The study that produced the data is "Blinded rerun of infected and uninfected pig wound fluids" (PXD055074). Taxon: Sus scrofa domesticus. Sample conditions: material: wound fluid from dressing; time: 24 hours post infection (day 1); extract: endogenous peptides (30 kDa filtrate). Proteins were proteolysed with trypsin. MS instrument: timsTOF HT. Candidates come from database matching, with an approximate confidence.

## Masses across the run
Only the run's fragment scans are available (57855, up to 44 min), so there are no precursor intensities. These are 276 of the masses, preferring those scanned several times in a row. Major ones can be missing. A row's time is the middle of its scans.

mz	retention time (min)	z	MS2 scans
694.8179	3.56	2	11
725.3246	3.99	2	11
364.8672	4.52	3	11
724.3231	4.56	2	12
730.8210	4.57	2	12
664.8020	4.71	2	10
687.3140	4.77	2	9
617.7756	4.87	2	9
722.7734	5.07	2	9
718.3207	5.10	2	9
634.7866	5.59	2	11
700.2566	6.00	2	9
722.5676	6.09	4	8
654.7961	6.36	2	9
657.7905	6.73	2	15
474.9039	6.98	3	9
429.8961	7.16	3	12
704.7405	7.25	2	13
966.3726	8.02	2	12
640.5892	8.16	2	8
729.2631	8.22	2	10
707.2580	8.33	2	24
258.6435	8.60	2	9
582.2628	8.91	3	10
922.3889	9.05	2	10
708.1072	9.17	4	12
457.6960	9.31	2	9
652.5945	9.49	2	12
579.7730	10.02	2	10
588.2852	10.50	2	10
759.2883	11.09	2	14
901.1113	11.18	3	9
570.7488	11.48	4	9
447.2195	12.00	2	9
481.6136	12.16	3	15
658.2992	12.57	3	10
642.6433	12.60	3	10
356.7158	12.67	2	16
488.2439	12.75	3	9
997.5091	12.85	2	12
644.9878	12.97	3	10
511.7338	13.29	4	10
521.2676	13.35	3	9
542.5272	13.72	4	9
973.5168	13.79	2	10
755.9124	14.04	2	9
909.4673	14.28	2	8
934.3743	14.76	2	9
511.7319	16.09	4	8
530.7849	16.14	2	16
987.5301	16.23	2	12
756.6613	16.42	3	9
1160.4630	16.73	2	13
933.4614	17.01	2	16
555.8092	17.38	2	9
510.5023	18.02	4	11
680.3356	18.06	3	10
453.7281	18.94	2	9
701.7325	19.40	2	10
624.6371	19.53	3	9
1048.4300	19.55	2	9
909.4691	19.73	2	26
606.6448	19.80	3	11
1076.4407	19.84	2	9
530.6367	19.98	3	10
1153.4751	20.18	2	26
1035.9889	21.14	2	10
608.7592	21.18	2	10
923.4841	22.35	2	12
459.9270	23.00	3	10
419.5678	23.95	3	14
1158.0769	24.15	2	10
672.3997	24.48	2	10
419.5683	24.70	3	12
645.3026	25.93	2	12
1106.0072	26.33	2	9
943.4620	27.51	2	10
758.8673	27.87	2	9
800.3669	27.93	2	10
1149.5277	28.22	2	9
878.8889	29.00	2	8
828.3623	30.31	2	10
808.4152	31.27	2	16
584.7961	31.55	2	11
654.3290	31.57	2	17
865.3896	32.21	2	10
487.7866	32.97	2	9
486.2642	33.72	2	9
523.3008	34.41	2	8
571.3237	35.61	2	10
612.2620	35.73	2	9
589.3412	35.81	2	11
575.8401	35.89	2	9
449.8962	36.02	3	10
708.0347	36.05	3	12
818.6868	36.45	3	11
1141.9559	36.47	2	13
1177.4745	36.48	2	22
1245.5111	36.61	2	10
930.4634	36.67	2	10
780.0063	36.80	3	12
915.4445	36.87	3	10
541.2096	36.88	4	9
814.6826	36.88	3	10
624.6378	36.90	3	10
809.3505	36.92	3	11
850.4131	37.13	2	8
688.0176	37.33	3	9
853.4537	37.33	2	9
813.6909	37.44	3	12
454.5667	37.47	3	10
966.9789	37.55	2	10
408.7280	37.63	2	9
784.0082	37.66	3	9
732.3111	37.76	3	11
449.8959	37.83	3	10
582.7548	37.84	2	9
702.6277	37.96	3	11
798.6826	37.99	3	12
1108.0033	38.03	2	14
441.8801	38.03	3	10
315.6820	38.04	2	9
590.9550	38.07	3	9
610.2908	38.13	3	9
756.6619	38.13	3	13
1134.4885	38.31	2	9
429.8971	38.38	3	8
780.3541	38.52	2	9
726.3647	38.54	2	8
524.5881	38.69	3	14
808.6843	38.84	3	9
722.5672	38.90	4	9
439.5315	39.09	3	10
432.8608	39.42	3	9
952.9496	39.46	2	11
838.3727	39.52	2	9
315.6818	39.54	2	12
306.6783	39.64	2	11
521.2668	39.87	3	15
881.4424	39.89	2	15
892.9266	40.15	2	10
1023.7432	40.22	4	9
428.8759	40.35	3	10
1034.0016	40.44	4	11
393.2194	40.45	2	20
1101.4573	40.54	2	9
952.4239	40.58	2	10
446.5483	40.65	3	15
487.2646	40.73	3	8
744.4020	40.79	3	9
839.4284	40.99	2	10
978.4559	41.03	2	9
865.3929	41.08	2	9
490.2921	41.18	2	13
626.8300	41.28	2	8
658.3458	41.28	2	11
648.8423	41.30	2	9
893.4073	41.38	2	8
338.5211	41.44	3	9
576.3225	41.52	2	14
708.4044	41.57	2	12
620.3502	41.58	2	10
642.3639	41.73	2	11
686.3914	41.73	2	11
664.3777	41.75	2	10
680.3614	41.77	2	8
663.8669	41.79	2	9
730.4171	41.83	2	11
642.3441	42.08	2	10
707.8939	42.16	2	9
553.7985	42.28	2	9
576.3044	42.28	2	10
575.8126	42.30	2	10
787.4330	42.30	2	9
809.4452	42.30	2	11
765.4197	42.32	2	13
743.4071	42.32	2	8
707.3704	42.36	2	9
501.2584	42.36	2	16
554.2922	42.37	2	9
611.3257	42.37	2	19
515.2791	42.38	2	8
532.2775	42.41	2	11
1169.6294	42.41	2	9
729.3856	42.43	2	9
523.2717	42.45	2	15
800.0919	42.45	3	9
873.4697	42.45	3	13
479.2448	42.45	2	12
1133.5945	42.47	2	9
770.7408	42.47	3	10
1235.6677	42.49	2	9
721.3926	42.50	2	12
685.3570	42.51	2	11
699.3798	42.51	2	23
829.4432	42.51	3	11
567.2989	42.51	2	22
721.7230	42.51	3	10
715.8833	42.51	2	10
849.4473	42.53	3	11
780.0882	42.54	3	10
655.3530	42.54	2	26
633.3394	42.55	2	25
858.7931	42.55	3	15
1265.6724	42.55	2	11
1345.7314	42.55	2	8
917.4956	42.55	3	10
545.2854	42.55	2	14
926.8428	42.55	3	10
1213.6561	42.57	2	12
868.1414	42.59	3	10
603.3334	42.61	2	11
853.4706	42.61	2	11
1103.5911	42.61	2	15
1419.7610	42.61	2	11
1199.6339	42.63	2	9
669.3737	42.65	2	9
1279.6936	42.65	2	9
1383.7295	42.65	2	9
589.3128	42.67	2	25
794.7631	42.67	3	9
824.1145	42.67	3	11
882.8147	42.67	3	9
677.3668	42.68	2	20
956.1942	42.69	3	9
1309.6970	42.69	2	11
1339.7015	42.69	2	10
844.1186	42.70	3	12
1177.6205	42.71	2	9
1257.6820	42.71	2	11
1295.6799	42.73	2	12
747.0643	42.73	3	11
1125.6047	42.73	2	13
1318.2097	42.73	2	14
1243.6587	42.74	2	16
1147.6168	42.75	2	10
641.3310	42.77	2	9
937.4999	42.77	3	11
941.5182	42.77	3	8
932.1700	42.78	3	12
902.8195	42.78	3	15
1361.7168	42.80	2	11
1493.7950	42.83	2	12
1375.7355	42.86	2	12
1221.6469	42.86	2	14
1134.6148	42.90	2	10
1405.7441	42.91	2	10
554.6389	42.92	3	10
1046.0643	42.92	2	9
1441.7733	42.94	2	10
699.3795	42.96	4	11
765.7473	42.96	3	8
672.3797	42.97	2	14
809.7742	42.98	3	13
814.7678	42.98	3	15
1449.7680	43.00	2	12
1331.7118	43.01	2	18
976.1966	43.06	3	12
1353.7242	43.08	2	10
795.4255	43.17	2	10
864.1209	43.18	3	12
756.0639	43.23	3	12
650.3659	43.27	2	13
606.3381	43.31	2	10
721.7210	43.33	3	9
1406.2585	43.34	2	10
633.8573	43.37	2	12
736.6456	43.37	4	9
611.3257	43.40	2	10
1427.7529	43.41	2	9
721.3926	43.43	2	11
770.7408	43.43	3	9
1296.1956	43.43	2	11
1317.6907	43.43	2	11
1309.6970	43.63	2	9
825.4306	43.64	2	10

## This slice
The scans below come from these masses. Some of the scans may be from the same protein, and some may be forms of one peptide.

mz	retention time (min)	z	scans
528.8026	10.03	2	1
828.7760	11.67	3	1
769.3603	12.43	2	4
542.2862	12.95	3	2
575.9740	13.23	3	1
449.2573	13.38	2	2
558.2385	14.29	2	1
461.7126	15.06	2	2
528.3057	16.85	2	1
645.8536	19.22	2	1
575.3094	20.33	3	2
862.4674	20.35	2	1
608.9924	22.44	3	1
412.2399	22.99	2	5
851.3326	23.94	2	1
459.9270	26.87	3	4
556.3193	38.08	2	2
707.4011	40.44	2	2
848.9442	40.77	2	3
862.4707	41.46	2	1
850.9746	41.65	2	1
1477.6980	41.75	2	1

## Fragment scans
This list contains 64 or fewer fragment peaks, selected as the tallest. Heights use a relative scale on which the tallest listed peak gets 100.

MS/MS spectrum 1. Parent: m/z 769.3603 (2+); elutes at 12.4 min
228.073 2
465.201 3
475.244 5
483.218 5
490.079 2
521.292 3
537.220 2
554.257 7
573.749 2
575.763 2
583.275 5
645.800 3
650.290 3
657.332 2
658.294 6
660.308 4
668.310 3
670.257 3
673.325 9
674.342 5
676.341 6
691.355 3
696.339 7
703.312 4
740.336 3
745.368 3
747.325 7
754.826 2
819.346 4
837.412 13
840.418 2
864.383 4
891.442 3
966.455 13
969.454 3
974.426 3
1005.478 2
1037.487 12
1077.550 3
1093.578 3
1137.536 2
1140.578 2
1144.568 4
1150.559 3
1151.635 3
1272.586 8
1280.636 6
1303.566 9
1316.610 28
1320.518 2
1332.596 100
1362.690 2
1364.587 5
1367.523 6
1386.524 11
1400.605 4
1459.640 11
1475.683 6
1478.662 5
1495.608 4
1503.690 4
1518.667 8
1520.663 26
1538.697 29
Top candidate: EGGGSLAEYQAKAQE (prob. 99%)
Source protein: Apolipoprotein A-I (APOA1, P18648)
Assigned peaks:
| m/z | ion |
|---|---|
| 966.455 | y8 |
| 837.412 | y7 |
| 1037.487 | y9 |
| 554.257 | b7-H2O |
| 696.339 | y14-NH3++ |
| 676.341 | y13++ |
| 475.244 | y4 |
| 483.218 | b6-H2O |
| 674.342 | y6 |
| 864.383 | b9 |
| 974.426 | b10-H2O |
| 1150.559 | y10 |
| 657.332 | y6-NH3 |

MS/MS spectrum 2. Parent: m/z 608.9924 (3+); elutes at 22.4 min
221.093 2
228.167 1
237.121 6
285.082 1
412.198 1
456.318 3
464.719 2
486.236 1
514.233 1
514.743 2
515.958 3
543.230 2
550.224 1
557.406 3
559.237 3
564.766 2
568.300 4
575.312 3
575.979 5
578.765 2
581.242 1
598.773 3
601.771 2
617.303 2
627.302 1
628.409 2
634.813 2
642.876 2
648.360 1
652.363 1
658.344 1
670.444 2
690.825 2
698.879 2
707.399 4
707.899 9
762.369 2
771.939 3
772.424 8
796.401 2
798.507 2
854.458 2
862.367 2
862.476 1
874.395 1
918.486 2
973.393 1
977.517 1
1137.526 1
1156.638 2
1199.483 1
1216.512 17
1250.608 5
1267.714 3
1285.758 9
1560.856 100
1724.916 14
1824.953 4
Top candidate: TYFEKTQEQLTPLVK (prob. 99%)
Source protein: Apolipoprotein A-II (APOA2, A0A4X1VK69)
Assigned peaks:
| m/z | ion |
|---|---|
| 1560.856 | y13 |
| 772.424 | y13-NH3++ |
| 237.121 | a2 |
| 1250.608 | b10-H2O |
| 707.399 | y12++ |
| 771.939 | y13-H2O++ |
| 575.312 | y14+++ |
| 456.318 | y4 |
| 1267.714 | y11-NH3 |
| 670.444 | y6 |
| 642.876 | y11++ |
| 798.507 | y7 |
| 698.879 | y12-NH3++ |
| 1156.638 | y10 |
| 634.813 | b10++ |
| 514.233 | b8++ |
| 862.476 | y14++ |
| 1137.526 | b9-H2O |

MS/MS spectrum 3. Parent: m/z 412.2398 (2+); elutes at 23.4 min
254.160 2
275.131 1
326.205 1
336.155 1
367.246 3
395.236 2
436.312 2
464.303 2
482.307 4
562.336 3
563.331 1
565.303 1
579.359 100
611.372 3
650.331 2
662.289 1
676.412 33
Top candidate: FLM(ox)VLGK (prob. 45%)
Source protein: Protein kinase C (PRKCB_tv2, K9J4L8), if the peptide is right
Assigned peaks:
| m/z | ion |
|---|---|
| 676.412 | y6 |
| 563.331 | y5 |

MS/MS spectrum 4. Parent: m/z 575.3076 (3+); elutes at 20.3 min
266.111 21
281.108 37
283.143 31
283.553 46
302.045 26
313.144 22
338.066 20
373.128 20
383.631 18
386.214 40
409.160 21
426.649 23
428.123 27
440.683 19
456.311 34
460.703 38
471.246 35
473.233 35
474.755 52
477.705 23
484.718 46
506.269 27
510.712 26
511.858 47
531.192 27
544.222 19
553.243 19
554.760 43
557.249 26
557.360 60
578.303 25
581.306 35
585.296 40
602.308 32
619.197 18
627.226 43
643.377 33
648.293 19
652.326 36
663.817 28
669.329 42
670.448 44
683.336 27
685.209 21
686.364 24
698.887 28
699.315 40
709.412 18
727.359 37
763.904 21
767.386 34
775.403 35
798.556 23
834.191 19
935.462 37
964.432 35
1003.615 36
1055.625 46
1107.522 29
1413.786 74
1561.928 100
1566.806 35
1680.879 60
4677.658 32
Top candidate: YFEKTQEQLTPLVK (prob. 75%)
Source protein: Apolipoprotein A-II (APOA2, A0A4X1VK69), if the peptide is right
Assigned peaks:
| m/z | ion |
|---|---|
| 1413.786 | y12 |
| 557.360 | y5 |
| 1055.625 | y9 |
| 670.448 | y6 |
| 669.329 | b5 |
| 456.311 | y4 |
| 283.143 | a2 |
| 698.887 | y12-NH3++ |
| 683.336 | b11++ |

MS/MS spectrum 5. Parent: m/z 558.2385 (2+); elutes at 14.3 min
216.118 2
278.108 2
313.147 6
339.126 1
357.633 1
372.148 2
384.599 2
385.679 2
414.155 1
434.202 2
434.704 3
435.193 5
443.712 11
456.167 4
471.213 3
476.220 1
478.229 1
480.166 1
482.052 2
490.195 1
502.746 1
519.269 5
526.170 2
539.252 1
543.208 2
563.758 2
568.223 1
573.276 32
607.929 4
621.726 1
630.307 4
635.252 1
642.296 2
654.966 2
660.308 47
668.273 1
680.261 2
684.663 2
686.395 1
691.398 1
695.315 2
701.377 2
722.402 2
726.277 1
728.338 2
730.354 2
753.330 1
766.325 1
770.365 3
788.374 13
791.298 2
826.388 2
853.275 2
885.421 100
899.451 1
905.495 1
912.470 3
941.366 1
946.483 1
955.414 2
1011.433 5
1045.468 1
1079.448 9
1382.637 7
Top candidate: DDPQSPWDR (prob. 99%)
Source protein: Apolipoprotein A-I (APOA1, P18648)
Assigned peaks:
| m/z | ion |
|---|---|
| 885.421 | y7 |
| 660.308 | y5 |
| 573.276 | y4 |
| 788.374 | y6 |
| 456.167 | b4 |
| 770.365 | y6-H2O |
| 434.704 | y7-NH3++ |
| 385.679 | y6-H2O++ |
| 434.202 | y7-H2O++ |
| 543.208 | b5 |
| 642.296 | y5-H2O |
| 526.170 | b5-NH3 |
| 476.220 | y3 |
| 941.366 | b8 |

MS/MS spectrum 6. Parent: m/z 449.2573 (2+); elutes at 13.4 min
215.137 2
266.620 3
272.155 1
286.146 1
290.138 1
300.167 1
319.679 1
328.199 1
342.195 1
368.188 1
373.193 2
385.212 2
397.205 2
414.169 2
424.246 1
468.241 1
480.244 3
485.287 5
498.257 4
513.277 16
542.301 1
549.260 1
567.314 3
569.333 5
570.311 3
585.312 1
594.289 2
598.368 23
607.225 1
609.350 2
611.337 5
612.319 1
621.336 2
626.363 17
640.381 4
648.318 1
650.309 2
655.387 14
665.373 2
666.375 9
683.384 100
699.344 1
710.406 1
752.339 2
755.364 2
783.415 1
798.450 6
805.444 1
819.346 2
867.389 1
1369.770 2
Top candidate: VREQLGPV (prob. 98%)
Source protein: Apolipoprotein A-I (APOA1, P18648)
Assigned peaks:
| m/z | ion |
|---|---|
| 683.384 | b6 |
| 598.368 | a5 |
| 626.363 | b5 |
| 513.277 | b4 |
| 655.387 | a6 |
| 798.450 | y7 |
| 385.212 | b3 |
| 665.373 | b6-H2O |
| 215.137 | y2 |
| 368.188 | b3-NH3 |
| 342.195 | b6++ |

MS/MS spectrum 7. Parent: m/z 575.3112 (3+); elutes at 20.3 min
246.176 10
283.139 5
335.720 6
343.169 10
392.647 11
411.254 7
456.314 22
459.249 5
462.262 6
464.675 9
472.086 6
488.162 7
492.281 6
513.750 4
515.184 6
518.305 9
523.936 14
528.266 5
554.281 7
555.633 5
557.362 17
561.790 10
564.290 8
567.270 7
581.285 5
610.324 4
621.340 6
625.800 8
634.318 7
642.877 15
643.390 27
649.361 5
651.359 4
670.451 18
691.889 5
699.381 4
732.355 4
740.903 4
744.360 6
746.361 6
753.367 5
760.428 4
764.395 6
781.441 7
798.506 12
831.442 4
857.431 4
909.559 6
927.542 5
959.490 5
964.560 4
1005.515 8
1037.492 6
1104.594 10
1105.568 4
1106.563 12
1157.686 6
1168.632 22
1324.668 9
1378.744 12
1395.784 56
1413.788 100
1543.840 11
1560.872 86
Against scan 2, this peptide measures about 101.04 Da lighter. Recurring here: scan 2's y4, y6, y7, y11++ and y13.
Top candidate: YFEKTQEQLTPLVK (prob. 99%)
Source protein: Apolipoprotein A-II (APOA2, A0A4X1VK69)
Assigned peaks:
| m/z | ion |
|---|---|
| 1413.788 | y12 |
| 1560.872 | y13 |
| 1395.784 | y12-H2O |
| 456.314 | y4 |
| 670.451 | y6 |
| 557.362 | y5 |
| 642.877 | y11++ |
| 798.506 | y7 |
| 1543.840 | y13-NH3 |
| 625.800 | b10-H2O++ |
| 927.542 | y8 |
| 283.139 | a2 |

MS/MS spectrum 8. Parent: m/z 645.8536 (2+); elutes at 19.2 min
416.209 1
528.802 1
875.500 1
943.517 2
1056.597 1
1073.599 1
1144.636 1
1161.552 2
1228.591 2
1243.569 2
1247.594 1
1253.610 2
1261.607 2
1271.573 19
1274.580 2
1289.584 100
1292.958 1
Top candidate: SFIGLKTQPTAQ (prob. 90%)
Source protein: Apolipoprotein A-II (APOA2, A0A4X1VK69)
Assigned peaks:
| m/z | ion |
|---|---|
| 943.517 | y9 |
| 416.209 | y4 |
| 1056.597 | y10 |
| 1144.636 | b11 |
| 875.500 | b8 |
| 528.802 | y10++ |
| 1073.599 | b10 |

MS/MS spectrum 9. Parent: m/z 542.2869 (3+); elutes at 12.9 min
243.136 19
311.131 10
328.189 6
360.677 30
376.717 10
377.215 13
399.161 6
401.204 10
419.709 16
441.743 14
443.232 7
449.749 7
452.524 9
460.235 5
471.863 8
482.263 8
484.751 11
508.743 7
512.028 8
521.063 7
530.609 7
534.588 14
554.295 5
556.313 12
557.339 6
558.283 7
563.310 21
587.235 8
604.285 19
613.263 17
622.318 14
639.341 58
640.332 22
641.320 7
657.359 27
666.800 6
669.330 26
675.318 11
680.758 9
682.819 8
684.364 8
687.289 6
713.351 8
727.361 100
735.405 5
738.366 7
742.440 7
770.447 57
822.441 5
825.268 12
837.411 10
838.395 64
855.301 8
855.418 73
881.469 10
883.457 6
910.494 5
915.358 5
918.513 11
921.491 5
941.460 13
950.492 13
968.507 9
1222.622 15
Top candidate: GKAAEVTIQSTGTFSK (prob. 90%)
Source protein: Alpha-2-macroglobulin (A2M, A0A8D1JCS4)
Assigned peaks:
| m/z | ion |
|---|---|
| 727.361 | y7 |
| 855.418 | y8 |
| 838.395 | y8-NH3 |
| 639.341 | b7-H2O |
| 770.447 | b8 |
| 657.359 | b7 |
| 640.332 | y6 |
| 419.709 | y8-NH3++ |
| 622.318 | y6-H2O |
| 377.215 | b8-NH3++ |
| 950.492 | y9-H2O |
| 556.313 | b6 |
| 484.751 | y9++ |
| 837.411 | y8-H2O |
| 401.204 | int. AEVT |
| 881.469 | b9-NH3 |
| 376.717 | b8-H2O++ |
| 968.507 | y9 |
| 482.263 | y4 |
| 449.749 | b9++ |

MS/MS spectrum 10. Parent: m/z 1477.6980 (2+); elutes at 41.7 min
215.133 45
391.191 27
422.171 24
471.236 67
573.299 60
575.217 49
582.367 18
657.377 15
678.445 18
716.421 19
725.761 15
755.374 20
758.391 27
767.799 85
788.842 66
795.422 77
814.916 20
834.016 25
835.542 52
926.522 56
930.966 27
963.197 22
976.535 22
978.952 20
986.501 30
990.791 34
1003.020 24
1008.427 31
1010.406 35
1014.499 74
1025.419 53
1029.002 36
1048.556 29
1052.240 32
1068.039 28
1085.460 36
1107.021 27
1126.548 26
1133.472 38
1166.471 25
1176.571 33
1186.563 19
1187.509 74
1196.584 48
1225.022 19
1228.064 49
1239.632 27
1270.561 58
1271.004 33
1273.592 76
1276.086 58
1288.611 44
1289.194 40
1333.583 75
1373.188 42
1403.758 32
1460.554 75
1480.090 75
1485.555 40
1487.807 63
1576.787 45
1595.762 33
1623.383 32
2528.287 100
Top candidate: VDWLTEKMREANFTVSSMHGDM(ox)PQK at M+1 (prob. 35%); VDWLTEKMREANFTVSSM(ox)HGDMPQK at M+1 (prob. 20%)
Source protein: Eukaryotic initiation factor 4A-III (EIF4A3, A6M931), if the peptide is right
Assigned peaks for the first candidate:
| m/z | ion |
|---|---|
| 1333.583 | y12 |
| 788.842 | y14-H2O++ |
| 1288.611 | b10 |
| 1133.472 | y10 |

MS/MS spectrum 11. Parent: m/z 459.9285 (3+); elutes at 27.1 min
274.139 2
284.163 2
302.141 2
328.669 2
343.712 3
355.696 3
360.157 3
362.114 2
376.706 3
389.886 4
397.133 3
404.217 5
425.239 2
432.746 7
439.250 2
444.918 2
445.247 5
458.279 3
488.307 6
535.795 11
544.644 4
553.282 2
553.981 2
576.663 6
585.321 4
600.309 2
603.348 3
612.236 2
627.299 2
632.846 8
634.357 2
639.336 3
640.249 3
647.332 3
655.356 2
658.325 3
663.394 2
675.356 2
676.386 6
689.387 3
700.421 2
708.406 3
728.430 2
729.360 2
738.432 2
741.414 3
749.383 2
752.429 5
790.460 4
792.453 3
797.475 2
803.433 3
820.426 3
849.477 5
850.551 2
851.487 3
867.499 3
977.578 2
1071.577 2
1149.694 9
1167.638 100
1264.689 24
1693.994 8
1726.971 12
Top candidate: unknown

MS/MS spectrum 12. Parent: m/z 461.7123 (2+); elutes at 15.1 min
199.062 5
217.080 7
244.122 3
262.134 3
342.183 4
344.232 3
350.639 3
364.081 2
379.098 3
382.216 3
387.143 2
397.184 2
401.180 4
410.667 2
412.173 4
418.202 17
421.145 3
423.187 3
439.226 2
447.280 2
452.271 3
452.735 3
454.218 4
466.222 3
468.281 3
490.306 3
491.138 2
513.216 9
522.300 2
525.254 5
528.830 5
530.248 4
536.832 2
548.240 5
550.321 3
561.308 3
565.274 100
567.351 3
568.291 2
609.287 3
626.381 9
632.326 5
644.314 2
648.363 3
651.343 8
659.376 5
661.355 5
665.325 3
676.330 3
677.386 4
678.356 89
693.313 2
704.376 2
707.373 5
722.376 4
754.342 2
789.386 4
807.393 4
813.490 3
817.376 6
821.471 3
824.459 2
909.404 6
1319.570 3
Top candidate: DELFQDR (prob. 98%)
Source protein: Clusterin (CLU, Q29549)
Assigned peaks:
| m/z | ion |
|---|---|
| 565.274 | y4 |
| 678.356 | y5 |
| 418.202 | y3 |
| 217.080 | a2 |
| 548.240 | y4-NH3 |
| 401.180 | y3-NH3 |
| 789.386 | y6-H2O |
| 807.393 | y6 |

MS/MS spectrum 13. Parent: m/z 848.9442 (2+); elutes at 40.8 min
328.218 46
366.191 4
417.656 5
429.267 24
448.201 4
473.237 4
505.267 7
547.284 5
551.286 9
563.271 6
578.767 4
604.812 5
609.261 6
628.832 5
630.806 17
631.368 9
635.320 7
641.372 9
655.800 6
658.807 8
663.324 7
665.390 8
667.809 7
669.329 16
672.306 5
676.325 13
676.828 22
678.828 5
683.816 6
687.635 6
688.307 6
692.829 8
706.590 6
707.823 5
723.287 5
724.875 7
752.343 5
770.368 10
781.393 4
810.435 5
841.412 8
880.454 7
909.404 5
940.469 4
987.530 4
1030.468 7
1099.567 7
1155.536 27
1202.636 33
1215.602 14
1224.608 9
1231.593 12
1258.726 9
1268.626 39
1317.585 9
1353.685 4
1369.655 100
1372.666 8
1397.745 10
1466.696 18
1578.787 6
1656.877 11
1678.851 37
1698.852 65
Top candidate: TYFEKTQEQLTPLV (prob. 70%)
Source protein: Apolipoprotein A-II (APOA2, A0A4X1VK69), if the peptide is right
Assigned peaks:
| m/z | ion |
|---|---|
| 1369.655 | b11 |
| 328.218 | y3 |
| 1268.626 | b10 |
| 1155.536 | b9 |
| 429.267 | y4 |
| 676.828 | b11-NH3++ |
| 1466.696 | b12 |
| 669.329 | b5 |
| 676.325 | b11-H2O++ |
| 770.368 | b6 |
| 1578.787 | y13-NH3 |
| 752.343 | b6-H2O |
| 781.393 | b13-H2O++ |

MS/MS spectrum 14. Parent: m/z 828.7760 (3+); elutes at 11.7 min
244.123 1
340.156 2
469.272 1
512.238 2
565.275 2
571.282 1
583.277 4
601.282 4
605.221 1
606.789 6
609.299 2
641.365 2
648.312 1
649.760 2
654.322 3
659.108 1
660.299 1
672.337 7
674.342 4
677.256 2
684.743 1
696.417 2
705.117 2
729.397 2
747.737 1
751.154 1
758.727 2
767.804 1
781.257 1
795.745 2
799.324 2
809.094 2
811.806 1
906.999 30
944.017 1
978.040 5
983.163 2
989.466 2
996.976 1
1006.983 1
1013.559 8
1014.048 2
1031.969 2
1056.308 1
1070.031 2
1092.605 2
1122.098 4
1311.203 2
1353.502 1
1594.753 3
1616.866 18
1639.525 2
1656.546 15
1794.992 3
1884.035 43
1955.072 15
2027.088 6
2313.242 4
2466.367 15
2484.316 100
Top candidate: ATAGGTAAAPVPPASAPKGAQAPTKAPQ (prob. 90%)
Source protein: Large ribosomal subunit protein eL29 (RPL29, Q95281)
Assigned peaks:
| m/z | ion |
|---|---|
| 2484.316 | p |
| 1884.035 | y20 |
| 906.999 | y19++ |
| 1616.866 | y17 |
| 1955.072 | y21 |
| 1013.559 | y22++ |
| 672.337 | b9 |
| 978.040 | y21++ |
| 583.277 | b8-H2O |
| 1794.992 | y19-H2O |
| 654.322 | b9-H2O |
| 340.156 | b5-H2O |
| 512.238 | b7-H2O |
| 641.365 | y6 |
| 1092.605 | y24++ |
| 747.737 | y25+++ |

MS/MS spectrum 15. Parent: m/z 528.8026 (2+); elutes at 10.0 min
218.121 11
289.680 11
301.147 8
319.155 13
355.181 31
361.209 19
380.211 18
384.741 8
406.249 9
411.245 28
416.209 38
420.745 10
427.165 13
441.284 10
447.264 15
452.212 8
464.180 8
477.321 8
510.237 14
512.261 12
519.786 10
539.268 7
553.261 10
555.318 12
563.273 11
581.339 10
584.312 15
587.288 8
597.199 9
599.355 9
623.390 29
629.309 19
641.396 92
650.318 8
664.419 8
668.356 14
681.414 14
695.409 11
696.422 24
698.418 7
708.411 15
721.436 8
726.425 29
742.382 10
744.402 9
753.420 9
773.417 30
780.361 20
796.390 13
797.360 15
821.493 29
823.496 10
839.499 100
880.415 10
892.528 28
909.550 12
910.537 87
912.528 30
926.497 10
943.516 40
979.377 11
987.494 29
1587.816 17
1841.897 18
Compared with scan 8, this peptide measures about 234.10 Da lighter. Recurring here: that scan's y4 and y9. Shifted by that mass: scan 8's b8 to 641.396 (b6 here), b10 to 839.499 (b8 here), b11 to 910.537 (b9 here).
Top candidate: IGLKTQPTAQ (prob. 99%)
Source protein: Apolipoprotein A-II (APOA2, A0A4X1VK69)
Assigned peaks:
| m/z | ion |
|---|---|
| 839.499 | b8 |
| 641.396 | b6 |
| 910.537 | b9 |
| 943.516 | y9 |
| 416.209 | y4 |
| 773.417 | y7 |
| 623.390 | b6-H2O |
| 821.493 | b8-H2O |
| 411.245 | b8-H2O++ |
| 892.528 | b9-H2O |
| 361.209 | b7-NH3++ |
| 447.264 | b9-NH3++ |
| 319.155 | y3 |
| 926.497 | y9-NH3 |
| 301.147 | y3-H2O |
| 721.436 | b7-NH3 |

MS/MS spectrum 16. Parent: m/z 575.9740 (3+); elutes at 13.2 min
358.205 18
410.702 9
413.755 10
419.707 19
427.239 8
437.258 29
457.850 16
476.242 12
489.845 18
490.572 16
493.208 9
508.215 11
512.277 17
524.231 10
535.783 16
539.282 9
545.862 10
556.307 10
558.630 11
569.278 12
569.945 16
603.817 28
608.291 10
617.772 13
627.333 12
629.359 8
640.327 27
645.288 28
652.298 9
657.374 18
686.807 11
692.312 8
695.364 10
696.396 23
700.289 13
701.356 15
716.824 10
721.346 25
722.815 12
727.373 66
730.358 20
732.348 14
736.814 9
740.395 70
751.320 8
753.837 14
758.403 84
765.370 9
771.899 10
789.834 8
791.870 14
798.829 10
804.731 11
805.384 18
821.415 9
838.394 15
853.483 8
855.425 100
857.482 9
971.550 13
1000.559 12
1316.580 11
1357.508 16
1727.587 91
Relative to scan 9, the neutral mass is about 101.06 Da heavier. Recurring here: scan 9's y6, y7 and y8. Moved by the same mass: that scan's b7 to 758.403 (b8 here).
Top candidate: TGKAAEVTIQSTGTFSK (prob. 90%)
Source protein: Alpha-2-macroglobulin (A2M, A0A8D1JCS4)
Assigned peaks:
| m/z | ion |
|---|---|
| 855.425 | y8 |
| 758.403 | b8 |
| 740.395 | b8-H2O |
| 727.373 | y7 |
| 640.327 | y6 |
| 419.707 | y8-NH3++ |
| 358.205 | b4 |
| 838.394 | y8-NH3 |
| 476.242 | y9-NH3++ |
| 539.282 | y5 |
| 853.483 | b9-H2O |
| 427.239 | b9-H2O++ |

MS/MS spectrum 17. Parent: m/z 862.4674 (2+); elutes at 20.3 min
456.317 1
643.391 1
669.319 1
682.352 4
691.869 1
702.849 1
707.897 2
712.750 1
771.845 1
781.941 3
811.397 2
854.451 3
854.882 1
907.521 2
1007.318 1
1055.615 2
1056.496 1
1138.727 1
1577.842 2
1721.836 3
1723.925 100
Top candidate: YFEKTQEQLTPLVK (prob. 60%)
Source protein: Apolipoprotein A-II (APOA2, A0A4X1VK69), if the peptide is right
Assigned peaks:
| m/z | ion |
|---|---|
| 1723.925 | p |
| 1055.615 | y9 |
| 1577.842 | b13 |
| 456.317 | y4 |
| 669.319 | b5 |

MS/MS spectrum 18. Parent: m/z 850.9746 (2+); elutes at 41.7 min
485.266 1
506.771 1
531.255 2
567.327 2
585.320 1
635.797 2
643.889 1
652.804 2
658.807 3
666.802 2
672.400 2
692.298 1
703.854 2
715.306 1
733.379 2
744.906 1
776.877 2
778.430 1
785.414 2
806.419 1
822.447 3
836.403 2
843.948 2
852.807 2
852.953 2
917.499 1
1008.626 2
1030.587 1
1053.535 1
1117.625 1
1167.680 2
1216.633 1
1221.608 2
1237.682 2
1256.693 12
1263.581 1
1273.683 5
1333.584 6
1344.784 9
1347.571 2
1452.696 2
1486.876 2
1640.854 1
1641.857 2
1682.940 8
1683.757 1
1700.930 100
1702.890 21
Top candidate: ENLKVSILAAIDEASK (prob. 85%)
Source protein: Apolipoprotein A-I (APOA1, P18648)
Assigned peaks:
| m/z | ion |
|---|---|
| 1344.784 | y13 |
| 733.379 | y7 |
| 1117.625 | y11 |
| 917.499 | y9 |
| 1030.587 | y10 |

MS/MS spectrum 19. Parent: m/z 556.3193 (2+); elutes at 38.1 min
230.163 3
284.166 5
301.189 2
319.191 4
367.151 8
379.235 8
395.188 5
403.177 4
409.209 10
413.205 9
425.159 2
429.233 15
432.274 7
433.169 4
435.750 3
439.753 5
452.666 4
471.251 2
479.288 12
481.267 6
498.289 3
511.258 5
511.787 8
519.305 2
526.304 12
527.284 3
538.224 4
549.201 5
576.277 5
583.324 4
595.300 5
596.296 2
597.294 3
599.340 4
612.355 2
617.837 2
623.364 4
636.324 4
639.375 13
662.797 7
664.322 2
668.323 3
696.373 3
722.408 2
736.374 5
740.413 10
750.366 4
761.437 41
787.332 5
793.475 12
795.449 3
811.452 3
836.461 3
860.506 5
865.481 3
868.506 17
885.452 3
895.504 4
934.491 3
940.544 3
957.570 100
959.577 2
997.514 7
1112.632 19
Top candidate: none found

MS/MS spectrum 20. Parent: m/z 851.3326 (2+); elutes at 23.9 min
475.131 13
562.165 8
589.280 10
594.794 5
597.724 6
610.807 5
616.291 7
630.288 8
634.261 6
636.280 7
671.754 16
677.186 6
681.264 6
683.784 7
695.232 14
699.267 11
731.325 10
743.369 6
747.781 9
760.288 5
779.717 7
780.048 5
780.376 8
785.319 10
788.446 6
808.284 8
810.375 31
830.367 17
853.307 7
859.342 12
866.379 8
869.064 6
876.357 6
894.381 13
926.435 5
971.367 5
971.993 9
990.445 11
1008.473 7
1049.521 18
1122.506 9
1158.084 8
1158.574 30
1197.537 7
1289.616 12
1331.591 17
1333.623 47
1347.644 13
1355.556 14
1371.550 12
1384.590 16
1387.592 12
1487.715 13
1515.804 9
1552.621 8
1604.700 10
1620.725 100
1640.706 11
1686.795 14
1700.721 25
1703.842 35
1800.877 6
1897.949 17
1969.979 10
Top candidate: TLSNAEDYLDDEDSD (prob. 90%)
Source protein: Osteoclast-stimulating factor 1 (OSTF1, Q8MJ49)
Assigned peaks:
| m/z | ion |
|---|---|
| 894.381 | b8 |
| 990.445 | b9-NH3 |
| 731.325 | b7 |
| 1122.506 | b10 |
| 808.284 | y7 |
| 562.165 | y5-H2O |
| 616.291 | b6 |
| 677.186 | y6-H2O |
| 876.357 | b8-H2O |
| 971.367 | y8 |

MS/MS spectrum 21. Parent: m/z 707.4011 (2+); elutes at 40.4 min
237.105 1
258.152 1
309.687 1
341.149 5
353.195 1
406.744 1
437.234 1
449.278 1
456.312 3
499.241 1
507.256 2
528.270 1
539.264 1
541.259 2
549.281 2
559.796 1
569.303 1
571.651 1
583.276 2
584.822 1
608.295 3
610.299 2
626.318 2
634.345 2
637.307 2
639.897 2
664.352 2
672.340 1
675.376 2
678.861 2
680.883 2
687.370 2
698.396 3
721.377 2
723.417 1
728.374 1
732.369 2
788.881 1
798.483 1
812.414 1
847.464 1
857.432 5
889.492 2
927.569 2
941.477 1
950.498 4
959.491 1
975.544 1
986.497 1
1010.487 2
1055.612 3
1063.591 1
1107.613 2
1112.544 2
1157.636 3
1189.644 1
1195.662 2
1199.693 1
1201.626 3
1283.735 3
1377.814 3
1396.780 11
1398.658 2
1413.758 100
Top candidate: EKTQEQLTPLVK (prob. 65%)
Source protein: Apolipoprotein A-II (APOA2, A0A4X1VK69), if the peptide is right
Assigned peaks:
| m/z | ion |
|---|---|
| 857.432 | b7 |
| 456.312 | y4 |
| 698.396 | p-H2O++ |
| 1055.612 | y9 |
| 927.569 | y8 |
| 634.345 | b11++ |
| 584.822 | b10++ |
| 528.270 | b9++ |

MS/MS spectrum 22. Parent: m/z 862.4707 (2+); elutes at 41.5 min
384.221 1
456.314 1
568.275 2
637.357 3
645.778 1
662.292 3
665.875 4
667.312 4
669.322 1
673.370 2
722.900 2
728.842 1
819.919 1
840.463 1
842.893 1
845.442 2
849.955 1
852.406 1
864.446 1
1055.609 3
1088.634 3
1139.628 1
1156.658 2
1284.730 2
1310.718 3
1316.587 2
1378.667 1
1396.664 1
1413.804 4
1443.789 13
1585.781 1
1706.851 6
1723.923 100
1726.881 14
Top candidate: YFEKTQEQLTPLVK (prob. 90%)
Source protein: Apolipoprotein A-II (APOA2, A0A4X1VK69)
Assigned peaks:
| m/z | ion |
|---|---|
| 1723.923 | p |
| 1413.804 | y12 |
| 1055.609 | y9 |
| 568.275 | b4 |
| 1284.730 | y11 |
| 1156.658 | y10 |
| 669.322 | b5 |
| 1139.628 | y10-NH3 |
| 456.314 | y4 |

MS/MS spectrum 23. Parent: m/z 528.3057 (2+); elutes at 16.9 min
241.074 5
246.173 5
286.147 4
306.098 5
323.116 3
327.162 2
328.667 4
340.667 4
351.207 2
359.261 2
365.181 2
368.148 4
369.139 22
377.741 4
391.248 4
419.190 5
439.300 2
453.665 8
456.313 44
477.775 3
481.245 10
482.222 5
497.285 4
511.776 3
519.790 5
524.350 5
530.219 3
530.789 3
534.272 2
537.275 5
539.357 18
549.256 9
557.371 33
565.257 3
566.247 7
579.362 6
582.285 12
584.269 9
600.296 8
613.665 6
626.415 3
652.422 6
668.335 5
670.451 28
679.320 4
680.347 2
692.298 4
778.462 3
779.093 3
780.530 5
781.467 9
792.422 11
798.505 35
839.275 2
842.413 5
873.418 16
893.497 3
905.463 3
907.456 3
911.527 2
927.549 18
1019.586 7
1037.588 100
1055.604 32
Against scan 7, the neutral mass is about 668.31 Da lighter. The peaks in common include scan 7's y4, y5, y6, y7 and y8.
Top candidate: QEQLTPLVK (prob. 99%)
Source protein: Apolipoprotein A-II (APOA2, A0A4X1VK69)
Assigned peaks:
| m/z | ion |
|---|---|
| 456.313 | y4 |
| 798.505 | y7 |
| 557.371 | y5 |
| 1055.604 | p |
| 670.451 | y6 |
| 369.139 | b3-NH3 |
| 927.549 | y8 |
| 539.357 | y5-H2O |
| 582.285 | b5-H2O |
| 792.422 | b7-H2O |
| 481.245 | b4-H2O |
| 781.467 | y7-NH3 |
| 600.296 | b5 |
| 482.222 | b4-NH3 |
| 519.790 | p-NH3++ |
| 391.248 | y7-NH3++ |
| 439.300 | y4-NH3 |
| 359.261 | y3 |

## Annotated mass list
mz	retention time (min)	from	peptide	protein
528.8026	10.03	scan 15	IGLKTQPTAQ	APOA2
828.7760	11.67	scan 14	ATAGGTAAAPVPPASAPKGAQAPTKAPQ	RPL29
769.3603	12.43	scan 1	EGGGSLAEYQAKAQE	APOA1
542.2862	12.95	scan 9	GKAAEVTIQSTGTFSK	A2M
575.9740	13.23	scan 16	TGKAAEVTIQSTGTFSK	A2M
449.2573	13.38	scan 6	VREQLGPV	APOA1
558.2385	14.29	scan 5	DDPQSPWDR	APOA1
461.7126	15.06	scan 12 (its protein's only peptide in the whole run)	DELFQDR	CLU (rests on one peptide)
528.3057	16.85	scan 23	QEQLTPLVK	APOA2
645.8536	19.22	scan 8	SFIGLKTQPTAQ	APOA2
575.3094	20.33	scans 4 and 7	YFEKTQEQLTPLVK	APOA2
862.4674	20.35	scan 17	YFEKTQEQLTPLVK (uncertain)	APOA2, if the peptide is right
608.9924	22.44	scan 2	TYFEKTQEQLTPLVK	APOA2
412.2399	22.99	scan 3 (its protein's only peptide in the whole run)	FLM(ox)VLGK (only a guess)	Protein kinase C (K9J4L8), if the peptide is right (rests on one peptide)
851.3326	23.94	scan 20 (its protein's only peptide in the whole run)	TLSNAEDYLDDEDSD	OSTF1 (rests on one peptide)
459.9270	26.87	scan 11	no label	-
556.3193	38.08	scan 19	no label	-
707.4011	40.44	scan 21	EKTQEQLTPLVK (uncertain)	APOA2, if the peptide is right
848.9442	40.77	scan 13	TYFEKTQEQLTPLV (uncertain)	APOA2, if the peptide is right
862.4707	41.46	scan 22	YFEKTQEQLTPLVK	APOA2
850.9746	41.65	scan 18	ENLKVSILAAIDEASK	APOA1
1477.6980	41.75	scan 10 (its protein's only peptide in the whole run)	VDWLTEKMREANFTVSSMHGDM(ox)PQK at M+1 (only a guess)	EIF4A3, if the peptide is right (rests on one peptide)

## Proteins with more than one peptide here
- Scans 1, 5, 6 and 18: 4 peptides of Apolipoprotein A-I (APOA1, P18648). These scans cover residues 25-33, 83-90, 206-220 and 245-260 of its 265 residues.
- Scans 2, 7, 8, 15, 22 and 23: 5 peptides of Apolipoprotein A-II (APOA2, A0A4X1VK69). These scans cover residues 63-77 and 89-100 of its 100 residues. Scans 4, 13, 17 and 21 may belong here too.
- Scans 9 and 16: 2 peptides of Alpha-2-macroglobulin (A2M, A0A8D1JCS4). These scans cover residues 1325-1341 of its 1526 residues.